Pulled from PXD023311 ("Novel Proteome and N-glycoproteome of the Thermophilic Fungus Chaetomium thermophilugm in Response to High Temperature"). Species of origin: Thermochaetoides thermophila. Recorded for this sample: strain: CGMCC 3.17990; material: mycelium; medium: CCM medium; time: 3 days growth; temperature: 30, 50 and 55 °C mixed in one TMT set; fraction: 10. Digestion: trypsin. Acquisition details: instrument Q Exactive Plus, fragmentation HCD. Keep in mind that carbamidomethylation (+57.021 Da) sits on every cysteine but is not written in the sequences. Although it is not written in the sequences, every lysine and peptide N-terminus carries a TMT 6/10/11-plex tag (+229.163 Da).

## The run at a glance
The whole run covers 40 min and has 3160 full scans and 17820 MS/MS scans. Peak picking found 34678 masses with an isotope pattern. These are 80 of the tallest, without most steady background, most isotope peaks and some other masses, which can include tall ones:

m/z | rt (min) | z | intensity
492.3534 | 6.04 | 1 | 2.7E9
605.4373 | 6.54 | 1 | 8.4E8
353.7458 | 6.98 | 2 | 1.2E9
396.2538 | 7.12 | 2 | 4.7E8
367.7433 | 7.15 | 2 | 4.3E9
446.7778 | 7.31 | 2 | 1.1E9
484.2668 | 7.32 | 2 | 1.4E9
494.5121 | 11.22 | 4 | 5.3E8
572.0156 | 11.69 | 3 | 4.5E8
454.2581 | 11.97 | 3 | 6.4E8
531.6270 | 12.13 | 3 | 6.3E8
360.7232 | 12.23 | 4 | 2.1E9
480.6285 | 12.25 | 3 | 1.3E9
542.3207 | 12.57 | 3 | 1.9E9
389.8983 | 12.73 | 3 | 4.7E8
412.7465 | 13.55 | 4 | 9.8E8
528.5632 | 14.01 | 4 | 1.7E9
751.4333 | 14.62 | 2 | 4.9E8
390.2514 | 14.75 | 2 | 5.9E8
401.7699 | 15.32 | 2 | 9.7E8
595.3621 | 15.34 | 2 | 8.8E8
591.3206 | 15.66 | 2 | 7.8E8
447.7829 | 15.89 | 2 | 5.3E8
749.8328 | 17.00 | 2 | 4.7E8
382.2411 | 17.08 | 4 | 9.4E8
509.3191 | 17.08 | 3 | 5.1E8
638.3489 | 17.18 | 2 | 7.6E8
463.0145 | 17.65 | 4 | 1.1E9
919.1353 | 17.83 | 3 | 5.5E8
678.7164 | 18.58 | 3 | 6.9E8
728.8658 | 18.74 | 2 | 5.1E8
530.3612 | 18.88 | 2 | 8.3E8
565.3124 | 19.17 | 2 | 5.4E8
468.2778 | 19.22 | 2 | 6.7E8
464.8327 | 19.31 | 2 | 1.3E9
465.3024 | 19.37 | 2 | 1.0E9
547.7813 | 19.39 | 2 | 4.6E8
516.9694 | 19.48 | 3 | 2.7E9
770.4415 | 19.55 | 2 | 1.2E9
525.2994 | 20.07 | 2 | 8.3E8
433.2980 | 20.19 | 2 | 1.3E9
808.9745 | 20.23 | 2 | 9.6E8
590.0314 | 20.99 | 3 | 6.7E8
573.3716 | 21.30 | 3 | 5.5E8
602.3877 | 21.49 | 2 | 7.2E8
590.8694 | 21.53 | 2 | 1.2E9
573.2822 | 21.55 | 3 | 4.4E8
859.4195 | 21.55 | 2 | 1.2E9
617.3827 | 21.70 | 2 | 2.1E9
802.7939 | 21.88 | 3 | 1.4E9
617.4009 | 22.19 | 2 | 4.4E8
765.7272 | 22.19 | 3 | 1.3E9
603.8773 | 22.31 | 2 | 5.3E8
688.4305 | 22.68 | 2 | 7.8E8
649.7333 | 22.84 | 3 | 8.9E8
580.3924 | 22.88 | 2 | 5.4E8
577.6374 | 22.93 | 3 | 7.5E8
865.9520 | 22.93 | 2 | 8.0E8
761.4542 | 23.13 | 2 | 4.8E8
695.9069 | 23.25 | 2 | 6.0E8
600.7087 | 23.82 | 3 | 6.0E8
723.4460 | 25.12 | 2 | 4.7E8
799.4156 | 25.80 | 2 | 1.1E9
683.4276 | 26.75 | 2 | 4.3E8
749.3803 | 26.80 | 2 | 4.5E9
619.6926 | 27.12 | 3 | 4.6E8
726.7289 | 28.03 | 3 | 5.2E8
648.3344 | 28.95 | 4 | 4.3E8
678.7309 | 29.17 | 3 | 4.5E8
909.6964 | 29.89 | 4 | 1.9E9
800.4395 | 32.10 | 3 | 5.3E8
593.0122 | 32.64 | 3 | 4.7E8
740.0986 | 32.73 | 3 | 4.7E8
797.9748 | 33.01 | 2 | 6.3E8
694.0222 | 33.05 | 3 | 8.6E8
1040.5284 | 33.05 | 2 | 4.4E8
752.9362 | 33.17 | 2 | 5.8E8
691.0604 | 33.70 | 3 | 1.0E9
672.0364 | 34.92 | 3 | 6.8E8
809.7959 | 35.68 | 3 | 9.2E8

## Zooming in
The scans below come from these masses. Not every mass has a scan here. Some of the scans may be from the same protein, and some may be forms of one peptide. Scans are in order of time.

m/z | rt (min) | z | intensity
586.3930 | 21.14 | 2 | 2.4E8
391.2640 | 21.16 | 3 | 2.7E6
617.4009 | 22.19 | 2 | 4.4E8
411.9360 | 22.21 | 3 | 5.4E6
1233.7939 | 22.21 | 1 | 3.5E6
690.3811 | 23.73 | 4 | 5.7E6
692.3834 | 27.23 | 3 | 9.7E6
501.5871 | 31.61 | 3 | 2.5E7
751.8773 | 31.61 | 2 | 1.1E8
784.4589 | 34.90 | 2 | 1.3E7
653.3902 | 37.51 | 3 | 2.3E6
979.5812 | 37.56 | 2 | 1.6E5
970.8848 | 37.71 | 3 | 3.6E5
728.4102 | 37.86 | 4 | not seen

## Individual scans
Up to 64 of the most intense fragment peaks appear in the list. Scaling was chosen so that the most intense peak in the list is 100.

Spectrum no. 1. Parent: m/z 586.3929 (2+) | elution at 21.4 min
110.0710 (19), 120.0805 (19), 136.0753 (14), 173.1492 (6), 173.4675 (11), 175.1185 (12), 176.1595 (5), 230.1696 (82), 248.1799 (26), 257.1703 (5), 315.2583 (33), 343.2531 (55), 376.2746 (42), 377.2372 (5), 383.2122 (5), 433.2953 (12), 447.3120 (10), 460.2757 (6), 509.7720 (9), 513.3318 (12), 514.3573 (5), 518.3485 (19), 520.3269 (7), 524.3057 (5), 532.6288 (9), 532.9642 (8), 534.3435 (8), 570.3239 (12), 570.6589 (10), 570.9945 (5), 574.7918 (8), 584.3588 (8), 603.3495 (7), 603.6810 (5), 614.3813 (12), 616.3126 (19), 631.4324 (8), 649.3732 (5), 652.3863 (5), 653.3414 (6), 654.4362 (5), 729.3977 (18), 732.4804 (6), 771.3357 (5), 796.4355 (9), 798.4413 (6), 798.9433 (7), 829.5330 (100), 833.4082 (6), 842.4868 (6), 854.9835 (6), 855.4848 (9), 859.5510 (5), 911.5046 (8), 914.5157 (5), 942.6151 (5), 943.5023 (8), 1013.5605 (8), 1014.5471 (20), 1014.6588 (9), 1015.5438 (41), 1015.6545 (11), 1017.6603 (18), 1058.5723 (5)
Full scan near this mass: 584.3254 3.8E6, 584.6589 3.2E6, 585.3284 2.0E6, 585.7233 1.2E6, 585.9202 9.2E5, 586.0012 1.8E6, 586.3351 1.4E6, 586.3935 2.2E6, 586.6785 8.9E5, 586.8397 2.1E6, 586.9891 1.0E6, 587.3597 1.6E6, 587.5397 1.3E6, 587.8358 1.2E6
Ranked matches:
#1 LPTIAAK (99%)
Marked peaks: 230.1696 (tag ion) | 315.2583 (a1) | 343.2531 (b1) | 376.2746 (y1) | 447.3120 (y2) | 518.3485 (y3) | 631.4324 (y4) | 654.4362 (b4) | 732.4804 (y5) | 829.5330 (y6)

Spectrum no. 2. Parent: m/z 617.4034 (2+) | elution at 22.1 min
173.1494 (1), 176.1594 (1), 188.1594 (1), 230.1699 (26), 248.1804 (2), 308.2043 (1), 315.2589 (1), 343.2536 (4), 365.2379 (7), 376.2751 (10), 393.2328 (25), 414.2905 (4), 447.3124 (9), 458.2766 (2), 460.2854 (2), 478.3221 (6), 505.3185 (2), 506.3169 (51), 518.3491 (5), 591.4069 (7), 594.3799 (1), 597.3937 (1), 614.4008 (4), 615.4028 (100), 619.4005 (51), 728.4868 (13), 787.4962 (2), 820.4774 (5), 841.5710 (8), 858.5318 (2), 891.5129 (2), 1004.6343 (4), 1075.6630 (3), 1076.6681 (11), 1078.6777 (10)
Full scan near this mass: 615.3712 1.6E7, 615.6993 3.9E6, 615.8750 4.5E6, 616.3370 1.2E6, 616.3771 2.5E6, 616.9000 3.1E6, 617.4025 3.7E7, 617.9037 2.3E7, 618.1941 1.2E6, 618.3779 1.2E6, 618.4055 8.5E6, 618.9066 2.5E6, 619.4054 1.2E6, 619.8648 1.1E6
Ranked matches:
#1 YLIPAAK (99%)
Marked peaks: 230.1699 (tag ion) | 308.2043 (y4++) | 365.2379 (a1) | 376.2751 (y1) | 393.2328 (b1) | 447.3124 (y2) | 478.3221 (a2) | 506.3169 (b2) | 518.3491 (y3) | 591.4069 (a3) | 597.3937 (y4-H2O) | 615.4028 (y4) | 619.4005 (b3) | 728.4868 (y5) | 787.4962 (b5) | 841.5710 (y6) | 858.5318 (b6)

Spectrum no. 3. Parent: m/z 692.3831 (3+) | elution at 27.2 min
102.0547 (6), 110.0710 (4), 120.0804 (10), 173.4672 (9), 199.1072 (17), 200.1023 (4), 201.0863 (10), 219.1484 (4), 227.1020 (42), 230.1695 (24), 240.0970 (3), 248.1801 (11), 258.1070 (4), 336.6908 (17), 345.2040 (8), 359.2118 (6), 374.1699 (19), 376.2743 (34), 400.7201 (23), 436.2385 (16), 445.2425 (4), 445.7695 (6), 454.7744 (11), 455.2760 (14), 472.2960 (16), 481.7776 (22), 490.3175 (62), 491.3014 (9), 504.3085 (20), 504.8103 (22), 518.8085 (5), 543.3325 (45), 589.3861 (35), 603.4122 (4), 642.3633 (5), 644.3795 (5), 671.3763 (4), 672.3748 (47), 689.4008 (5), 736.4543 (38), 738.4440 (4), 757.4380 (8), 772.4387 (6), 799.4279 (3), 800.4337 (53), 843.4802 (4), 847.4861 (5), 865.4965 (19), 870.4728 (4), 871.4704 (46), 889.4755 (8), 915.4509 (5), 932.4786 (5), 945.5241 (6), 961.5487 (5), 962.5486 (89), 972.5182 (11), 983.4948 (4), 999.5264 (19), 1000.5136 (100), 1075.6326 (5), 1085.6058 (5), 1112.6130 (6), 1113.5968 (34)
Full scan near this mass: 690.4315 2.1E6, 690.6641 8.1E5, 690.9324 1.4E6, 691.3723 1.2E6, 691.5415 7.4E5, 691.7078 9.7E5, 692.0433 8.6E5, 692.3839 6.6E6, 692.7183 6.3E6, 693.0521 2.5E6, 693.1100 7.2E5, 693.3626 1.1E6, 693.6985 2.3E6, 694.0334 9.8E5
Ranked matches:
#1 ELAEQAQ[Deamidated]LPEFVNK (98%)
Marked peaks: 102.0547 (imm. E) | 120.0804 (imm. F) | 199.1072 (internal-PE-CO) | 200.1023 (internal-QA) | 201.0863 (internal-AE) | 227.1020 (internal-PE) | 230.1695 (tag ion) | 240.0970 (internal-EQ-H2O) | 258.1070 (internal-EQ) | 359.2118 (b1) | 374.1699 (internal-PEF) | 376.2743 (y1) | 472.2960 (b2) | 481.7776 (y6++) | 490.3175 (y2) | 543.3325 (b3) | 589.3861 (y3) | 644.3795 (a4) | 672.3748 (b4) | 736.4543 (y4) | 772.4387 (a5) | 800.4337 (b5) | 843.4802 (a6) | 847.4861 (y5-H2O) | 865.4965 (y5) | 871.4704 (b6) | 945.5241 (y6-NH3) | 962.5486 (y6) | 972.5182 (a7) | 983.4948 (b7-NH3) | 1000.5136 (b7) | 1075.6326 (y7) | 1085.6058 (a8) | 1113.5968 (b8)

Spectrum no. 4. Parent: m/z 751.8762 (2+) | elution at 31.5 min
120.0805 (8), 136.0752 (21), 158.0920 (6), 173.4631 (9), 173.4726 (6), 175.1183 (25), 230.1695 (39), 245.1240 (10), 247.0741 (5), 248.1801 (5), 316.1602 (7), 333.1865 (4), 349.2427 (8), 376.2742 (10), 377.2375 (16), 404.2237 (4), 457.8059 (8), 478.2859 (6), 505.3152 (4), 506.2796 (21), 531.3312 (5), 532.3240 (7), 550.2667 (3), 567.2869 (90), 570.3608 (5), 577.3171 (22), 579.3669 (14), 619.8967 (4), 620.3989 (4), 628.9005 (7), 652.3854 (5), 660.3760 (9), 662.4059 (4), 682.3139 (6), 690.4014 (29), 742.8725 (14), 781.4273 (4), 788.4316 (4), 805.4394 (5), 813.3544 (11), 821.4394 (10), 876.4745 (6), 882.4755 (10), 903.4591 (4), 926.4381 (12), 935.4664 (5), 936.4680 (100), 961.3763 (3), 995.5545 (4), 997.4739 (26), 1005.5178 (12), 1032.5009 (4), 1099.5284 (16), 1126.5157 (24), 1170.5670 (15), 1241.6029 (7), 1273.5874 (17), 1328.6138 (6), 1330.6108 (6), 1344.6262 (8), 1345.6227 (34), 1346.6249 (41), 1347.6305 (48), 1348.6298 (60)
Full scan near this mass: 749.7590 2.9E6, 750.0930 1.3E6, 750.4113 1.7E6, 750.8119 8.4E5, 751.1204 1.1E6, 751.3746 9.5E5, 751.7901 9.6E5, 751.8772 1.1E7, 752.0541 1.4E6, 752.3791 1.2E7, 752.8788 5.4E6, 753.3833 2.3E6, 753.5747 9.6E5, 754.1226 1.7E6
Ranked matches:
#1 FEALMDYAASR (99%)
Marked peaks: 120.0805 (imm. F) | 136.0752 (imm. Y) | 158.0920 (y1-NH3) | 175.1183 (y1) | 230.1695 (tag ion) | 245.1240 (y2-NH3) | 247.0741 (internal-MD) | 316.1602 (y3-NH3) | 333.1865 (y3) | 349.2427 (a1) | 377.2375 (b1) | 404.2237 (y4) | 478.2859 (a2) | 506.2796 (b2) | 567.2869 (y5) | 577.3171 (b3) | 662.4059 (a4) | 682.3139 (y6) | 690.4014 (b4) | 742.8725 (prec-H2O++) | 813.3544 (y7) | 821.4394 (b5) | 926.4381 (y8) | 936.4680 (b6) | 997.4739 (y9) | 1099.5284 (b7) | 1126.5157 (y10) | 1170.5670 (b8) | 1241.6029 (b9)

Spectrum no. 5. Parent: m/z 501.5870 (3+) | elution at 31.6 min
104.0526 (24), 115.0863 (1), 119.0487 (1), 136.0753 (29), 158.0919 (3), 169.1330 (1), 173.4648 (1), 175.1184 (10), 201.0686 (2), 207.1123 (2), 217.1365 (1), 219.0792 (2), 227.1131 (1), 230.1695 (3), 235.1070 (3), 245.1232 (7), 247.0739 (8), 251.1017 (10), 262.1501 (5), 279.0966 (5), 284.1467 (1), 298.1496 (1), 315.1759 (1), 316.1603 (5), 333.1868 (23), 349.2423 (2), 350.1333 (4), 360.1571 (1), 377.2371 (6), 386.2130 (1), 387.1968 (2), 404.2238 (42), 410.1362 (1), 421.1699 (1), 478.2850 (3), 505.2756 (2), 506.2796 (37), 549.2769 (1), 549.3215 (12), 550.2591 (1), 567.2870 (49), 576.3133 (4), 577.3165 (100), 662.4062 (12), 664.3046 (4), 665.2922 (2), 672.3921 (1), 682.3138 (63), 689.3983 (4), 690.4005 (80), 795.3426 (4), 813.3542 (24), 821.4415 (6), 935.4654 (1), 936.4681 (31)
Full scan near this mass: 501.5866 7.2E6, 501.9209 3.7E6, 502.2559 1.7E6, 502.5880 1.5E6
The same neutral mass as scan 4, at another charge and at about the same time. The peaks in common include scan 4's b5, b6, y1, y3, y4, y5, y6 and y7.
Ranked matches:
#1 FEALMDYAASR (99%)
Marked peaks: 104.0526 (imm. M) | 136.0753 (imm. Y) | 158.0919 (y1-NH3) | 175.1184 (y1) | 207.1123 (internal-YA-CO) | 219.0792 (internal-MD-CO) | 230.1695 (tag ion) | 235.1070 (internal-YA) | 245.1232 (y2-NH3) | 247.0739 (internal-MD) | 251.1017 (internal-DY-CO) | 262.1501 (y2) | 279.0966 (internal-DY) | 284.1467 (y5++) | 315.1759 (y3-H2O) | 316.1603 (y3-NH3) | 333.1868 (y3) | 349.2423 (a1) | 350.1333 (internal-DYA) | 360.1571 (internal-LMD) | 377.2371 (b1) | 386.2130 (y4-H2O) | 387.1968 (y4-NH3) | 404.2238 (y4) | 410.1362 (internal-MDY) | 421.1699 (internal-DYAA) | 478.2850 (a2) | 506.2796 (b2) | 549.2769 (y5-H2O) | 549.3215 (a3) | 550.2591 (y5-NH3) | 567.2870 (y5) | 577.3165 (b3) | 662.4062 (a4) | 664.3046 (y6-H2O) | 665.2922 (y6-NH3) | 672.3921 (b4-H2O) | 682.3138 (y6) | 690.4005 (b4) | 795.3426 (y7-H2O) | 813.3542 (y7) | 821.4415 (b5) | 936.4681 (b6)

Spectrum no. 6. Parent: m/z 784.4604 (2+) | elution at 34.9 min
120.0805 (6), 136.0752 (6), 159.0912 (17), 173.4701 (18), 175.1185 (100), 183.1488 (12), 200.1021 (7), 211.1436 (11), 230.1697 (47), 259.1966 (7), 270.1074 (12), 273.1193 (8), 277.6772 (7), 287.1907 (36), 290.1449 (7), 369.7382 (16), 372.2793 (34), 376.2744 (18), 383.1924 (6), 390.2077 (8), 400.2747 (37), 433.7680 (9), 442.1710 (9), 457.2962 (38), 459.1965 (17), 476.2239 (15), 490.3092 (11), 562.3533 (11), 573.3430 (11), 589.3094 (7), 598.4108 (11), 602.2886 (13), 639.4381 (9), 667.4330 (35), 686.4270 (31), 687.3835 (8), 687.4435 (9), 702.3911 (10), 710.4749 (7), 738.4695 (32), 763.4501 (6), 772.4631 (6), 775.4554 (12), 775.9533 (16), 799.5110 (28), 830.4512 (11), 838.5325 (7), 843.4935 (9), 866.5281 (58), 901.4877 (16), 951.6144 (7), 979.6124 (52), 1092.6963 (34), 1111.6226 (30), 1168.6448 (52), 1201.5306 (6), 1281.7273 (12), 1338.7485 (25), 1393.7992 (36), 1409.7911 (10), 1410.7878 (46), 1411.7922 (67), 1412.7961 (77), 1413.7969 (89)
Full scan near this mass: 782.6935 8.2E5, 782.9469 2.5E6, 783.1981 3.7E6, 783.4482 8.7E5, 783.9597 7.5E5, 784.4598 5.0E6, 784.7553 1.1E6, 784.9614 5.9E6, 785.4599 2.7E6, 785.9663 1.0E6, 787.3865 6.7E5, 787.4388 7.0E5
Ranked matches:
#1 GLGPLAQLIWDR (99%)
Marked peaks: 159.0912 (imm. W) | 175.1185 (y1) | 183.1488 (internal-PL-CO) | 200.1021 (internal-AQ) | 211.1436 (internal-PL) | 230.1697 (tag ion) | 259.1966 (a1) | 273.1193 (y2-NH3) | 287.1907 (b1) | 290.1449 (y2) | 372.2793 (a2) | 400.2747 (b2) | 457.2962 (b3) | 459.1965 (y3-NH3) | 476.2239 (y3) | 589.3094 (y4) | 639.4381 (a5) | 667.4330 (b5) | 702.3911 (y5) | 710.4749 (a6) | 738.4695 (b6) | 775.4554 (prec-H2O++) | 775.9533 (prec-NH3++) | 830.4512 (y6) | 838.5325 (a7) | 866.5281 (b7) | 901.4877 (y7) | 951.6144 (a8) | 979.6124 (b8) | 1092.6963 (b9) | 1111.6226 (y9) | 1168.6448 (y10) | 1281.7273 (y11) | 1393.7992 (b11)

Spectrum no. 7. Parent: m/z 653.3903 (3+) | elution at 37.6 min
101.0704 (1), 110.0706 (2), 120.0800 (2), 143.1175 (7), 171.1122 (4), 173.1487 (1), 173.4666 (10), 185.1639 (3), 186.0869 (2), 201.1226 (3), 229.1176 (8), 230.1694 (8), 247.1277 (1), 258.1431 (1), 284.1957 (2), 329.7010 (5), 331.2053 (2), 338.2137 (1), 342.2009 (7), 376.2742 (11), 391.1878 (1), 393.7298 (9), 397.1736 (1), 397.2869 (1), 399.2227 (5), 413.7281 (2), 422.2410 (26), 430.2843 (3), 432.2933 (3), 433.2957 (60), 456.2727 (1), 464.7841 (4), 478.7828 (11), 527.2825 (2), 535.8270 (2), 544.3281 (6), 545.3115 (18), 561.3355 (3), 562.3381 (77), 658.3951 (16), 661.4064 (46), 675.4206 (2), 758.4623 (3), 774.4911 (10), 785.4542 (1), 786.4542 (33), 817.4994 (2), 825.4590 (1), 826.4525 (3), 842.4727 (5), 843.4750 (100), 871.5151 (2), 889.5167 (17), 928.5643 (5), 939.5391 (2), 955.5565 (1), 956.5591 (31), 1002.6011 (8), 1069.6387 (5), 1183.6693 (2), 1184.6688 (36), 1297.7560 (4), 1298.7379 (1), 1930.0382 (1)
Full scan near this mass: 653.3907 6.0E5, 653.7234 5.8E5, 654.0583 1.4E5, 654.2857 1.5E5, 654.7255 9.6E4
Ranked matches:
#1 SIN[Deamidated]LQGILDLVEGK (99%)
Marked peaks: 101.0704 (imm. Q) | 143.1175 (internal-GI-CO) | 171.1122 (internal-GI) | 186.0869 (internal-QG) | 201.1226 (internal-IN[Deamidated]-CO) | 229.1176 (internal-IN[Deamidated]) | 230.1694 (tag ion) | 284.1957 (internal-GIL) | 331.2053 (y4++) | 342.2009 (internal-IN[Deamidated]L) | 376.2742 (y1) | 399.2227 (internal-GILD) | 430.2843 (b2) | 433.2957 (y2) | 544.3281 (y3-H2O) | 545.3115 (b3) | 562.3381 (y3) | 658.3951 (b4) | 661.4064 (y4) | 758.4623 (a5) | 774.4911 (y5) | 786.4542 (b5) | 825.4590 (b6-H2O) | 826.4525 (b6-NH3) | 843.4750 (b6) | 889.5167 (y6) | 928.5643 (a7) | 939.5391 (b7-NH3) | 956.5591 (b7) | 1002.6011 (y7) | 1069.6387 (b8) | 1184.6688 (b9) | 1297.7560 (b10)

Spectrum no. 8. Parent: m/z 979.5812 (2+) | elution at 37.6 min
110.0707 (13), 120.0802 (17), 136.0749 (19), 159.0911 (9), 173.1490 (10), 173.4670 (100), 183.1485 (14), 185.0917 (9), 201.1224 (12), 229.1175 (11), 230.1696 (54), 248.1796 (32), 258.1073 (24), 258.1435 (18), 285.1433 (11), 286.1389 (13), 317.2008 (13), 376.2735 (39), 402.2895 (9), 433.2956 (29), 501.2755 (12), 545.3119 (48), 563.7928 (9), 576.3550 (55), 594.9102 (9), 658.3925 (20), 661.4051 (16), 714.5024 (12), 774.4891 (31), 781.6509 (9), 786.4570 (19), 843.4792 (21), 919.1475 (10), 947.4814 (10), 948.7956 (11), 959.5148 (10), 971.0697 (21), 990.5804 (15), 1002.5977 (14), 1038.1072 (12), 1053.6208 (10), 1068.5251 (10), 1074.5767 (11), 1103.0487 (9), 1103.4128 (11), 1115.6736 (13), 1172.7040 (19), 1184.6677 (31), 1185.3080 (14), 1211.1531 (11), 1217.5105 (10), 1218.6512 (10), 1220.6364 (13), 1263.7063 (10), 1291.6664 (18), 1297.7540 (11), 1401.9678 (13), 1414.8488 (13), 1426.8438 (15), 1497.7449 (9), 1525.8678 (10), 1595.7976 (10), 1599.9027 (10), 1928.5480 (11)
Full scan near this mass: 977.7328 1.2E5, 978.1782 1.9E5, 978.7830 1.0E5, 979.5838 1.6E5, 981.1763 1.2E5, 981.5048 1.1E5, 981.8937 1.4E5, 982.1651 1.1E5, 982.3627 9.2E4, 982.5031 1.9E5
The same neutral mass as scan 7, at another charge and at about the same time. The peaks in common include scan 7's b6, b9, b10, y1, y2, y4, y5 and y7.
Ranked matches:
#1 SIN[Deamidated]LQGILDLVEGK (98%)
Marked peaks: 230.1696 (tag ion) | 286.1389 (internal-VEG) | 317.2008 (b1) | 376.2735 (y1) | 402.2895 (a2) | 433.2956 (y2) | 545.3119 (b3) | 658.3925 (b4) | 661.4051 (y4) | 774.4891 (y5) | 786.4570 (b5) | 843.4792 (b6) | 971.0697 (prec-NH3++) | 1002.5977 (y7) | 1115.6736 (y8) | 1172.7040 (y9) | 1184.6677 (b9) | 1297.7540 (b10) | 1525.8678 (b12)

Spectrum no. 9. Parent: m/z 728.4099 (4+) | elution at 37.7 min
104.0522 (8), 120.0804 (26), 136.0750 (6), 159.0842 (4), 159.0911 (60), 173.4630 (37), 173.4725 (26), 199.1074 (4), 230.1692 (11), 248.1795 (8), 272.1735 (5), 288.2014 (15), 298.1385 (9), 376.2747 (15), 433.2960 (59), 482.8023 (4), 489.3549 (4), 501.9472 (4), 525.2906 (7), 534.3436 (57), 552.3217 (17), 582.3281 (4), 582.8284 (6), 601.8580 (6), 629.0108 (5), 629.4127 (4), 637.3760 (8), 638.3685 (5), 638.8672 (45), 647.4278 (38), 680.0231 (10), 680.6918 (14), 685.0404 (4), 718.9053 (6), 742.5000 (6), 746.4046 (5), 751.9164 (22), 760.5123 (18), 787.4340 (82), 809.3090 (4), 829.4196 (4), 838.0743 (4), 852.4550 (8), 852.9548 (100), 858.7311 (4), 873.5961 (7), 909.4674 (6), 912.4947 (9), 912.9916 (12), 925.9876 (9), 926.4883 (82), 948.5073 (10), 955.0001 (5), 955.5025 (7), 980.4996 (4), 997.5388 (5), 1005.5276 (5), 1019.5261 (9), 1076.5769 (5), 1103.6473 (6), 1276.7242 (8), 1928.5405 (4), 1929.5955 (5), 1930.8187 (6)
Ranked matches:
#1 GKTGTEMLPEAMFWLLLTGK (90%)
Marked peaks: 104.0522 (imm. M) | 120.0804 (imm. F) | 159.0911 (imm. W) | 230.1692 (tag ion) | 298.1385 (internal-PEA) | 376.2747 (y1) | 433.2960 (y2) | 534.3436 (y3) | 582.3281 (b7++) | 629.4127 (y4-H2O) | 638.8672 (b8++) | 647.4278 (y4) | 742.5000 (y5-H2O) | 751.9164 (b10++) | 760.5123 (y5) | 787.4340 (b11++) | 852.9548 (b12++) | 873.5961 (y6) | 926.4883 (b13++) | 1019.5261 (b14++) | 1276.7242 (b8)

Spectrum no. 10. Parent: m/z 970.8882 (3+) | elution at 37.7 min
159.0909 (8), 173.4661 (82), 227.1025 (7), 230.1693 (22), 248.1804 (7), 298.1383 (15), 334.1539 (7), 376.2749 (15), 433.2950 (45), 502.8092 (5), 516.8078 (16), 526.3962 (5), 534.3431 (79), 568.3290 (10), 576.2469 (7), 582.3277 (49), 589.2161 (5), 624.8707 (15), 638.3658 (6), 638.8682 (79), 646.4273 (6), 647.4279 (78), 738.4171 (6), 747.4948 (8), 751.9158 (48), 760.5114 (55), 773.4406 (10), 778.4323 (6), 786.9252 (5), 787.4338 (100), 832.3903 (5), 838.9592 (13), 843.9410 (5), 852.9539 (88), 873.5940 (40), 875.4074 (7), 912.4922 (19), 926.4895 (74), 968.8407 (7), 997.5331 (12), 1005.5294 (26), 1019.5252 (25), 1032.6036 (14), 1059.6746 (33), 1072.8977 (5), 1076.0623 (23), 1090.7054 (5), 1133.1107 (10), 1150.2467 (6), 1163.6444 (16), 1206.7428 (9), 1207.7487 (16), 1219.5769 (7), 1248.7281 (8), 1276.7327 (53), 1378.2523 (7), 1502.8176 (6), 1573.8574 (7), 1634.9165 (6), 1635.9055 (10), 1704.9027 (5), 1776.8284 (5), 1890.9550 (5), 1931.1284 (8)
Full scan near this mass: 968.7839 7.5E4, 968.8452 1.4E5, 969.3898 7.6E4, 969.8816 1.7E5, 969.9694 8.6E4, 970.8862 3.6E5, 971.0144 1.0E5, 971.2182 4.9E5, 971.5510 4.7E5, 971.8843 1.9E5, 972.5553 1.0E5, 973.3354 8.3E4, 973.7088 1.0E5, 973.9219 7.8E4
Same neutral mass as scan 9, in a different charge state and at about the same time. Recurring here: scan 9's b13++, b14++, y1, y2, y3, y4, y5 and y6.
Ranked matches:
#1 GKTGTEMLPEAMFWLLLTGK (99%)
Marked peaks: 159.0909 (imm. W) | 227.1025 (internal-PE) | 230.1693 (tag ion) | 298.1383 (internal-PEA) | 334.1539 (internal-FW) | 376.2749 (y1) | 433.2950 (y2) | 516.8078 (b6++) | 534.3431 (y3) | 576.2469 (internal-PEAMF) | 582.3277 (b7++) | 638.8682 (b8++) | 647.4279 (y4) | 751.9158 (b10++) | 760.5114 (y5) | 778.4323 (b11-H2O++) | 787.4338 (b11++) | 843.9410 (b12-H2O++) | 852.9539 (b12++) | 873.5940 (y6) | 926.4895 (b13++) | 1019.5252 (b14++) | 1032.6036 (b6) | 1059.6746 (y7) | 1076.0623 (b15++) | 1163.6444 (b7) | 1206.7428 (y8) | 1248.7281 (a8) | 1276.7327 (b8) | 1502.8176 (b10) | 1573.8574 (b11) | 1634.9165 (y12) | 1704.9027 (b12)

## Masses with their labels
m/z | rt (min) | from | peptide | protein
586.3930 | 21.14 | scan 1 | LPTIAAK | Citrate synthase (G0S0Q0)
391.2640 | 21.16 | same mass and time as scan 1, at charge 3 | LPTIAAK | Citrate synthase (G0S0Q0)
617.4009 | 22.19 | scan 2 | YLIPAAK | Putative 14-3-3 protein (G0SBQ5)
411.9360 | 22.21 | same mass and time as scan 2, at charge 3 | YLIPAAK | Putative 14-3-3 protein (G0SBQ5)
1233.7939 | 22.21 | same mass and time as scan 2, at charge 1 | YLIPAAK | Putative 14-3-3 protein (G0SBQ5)
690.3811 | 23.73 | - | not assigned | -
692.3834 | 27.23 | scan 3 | ELAEQAQ[Deamidated]LPEFVNK | Citrate synthase (G0S0Q0)
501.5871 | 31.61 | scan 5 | FEALMDYAASR | Citrate synthase (G0S0Q0)
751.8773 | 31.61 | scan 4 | FEALMDYAASR | Citrate synthase (G0S0Q0)
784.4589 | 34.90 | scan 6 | GLGPLAQLIWDR | Citrate synthase (G0S0Q0)
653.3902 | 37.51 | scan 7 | SIN[Deamidated]LQGILDLVEGK | Citrate synthase (G0S0Q0)
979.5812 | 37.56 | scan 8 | SIN[Deamidated]LQGILDLVEGK | Citrate synthase (G0S0Q0)
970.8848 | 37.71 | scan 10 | GKTGTEMLPEAMFWLLLTGK | Citrate synthase (G0S0Q0)
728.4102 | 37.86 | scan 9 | GKTGTEMLPEAMFWLLLTGK | Citrate synthase (G0S0Q0)

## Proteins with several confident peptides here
- Scans 1, 3, 4, 5, 6, 7, 8, 9 and 10: 6 peptides of Citrate synthase (CTHT_0010810, G0S0Q0, Chaetomium thermophilum). These scans cover residues 111-130, 143-156, 212-218, 364-374, 438-449 and 460-473 of its 473 residues.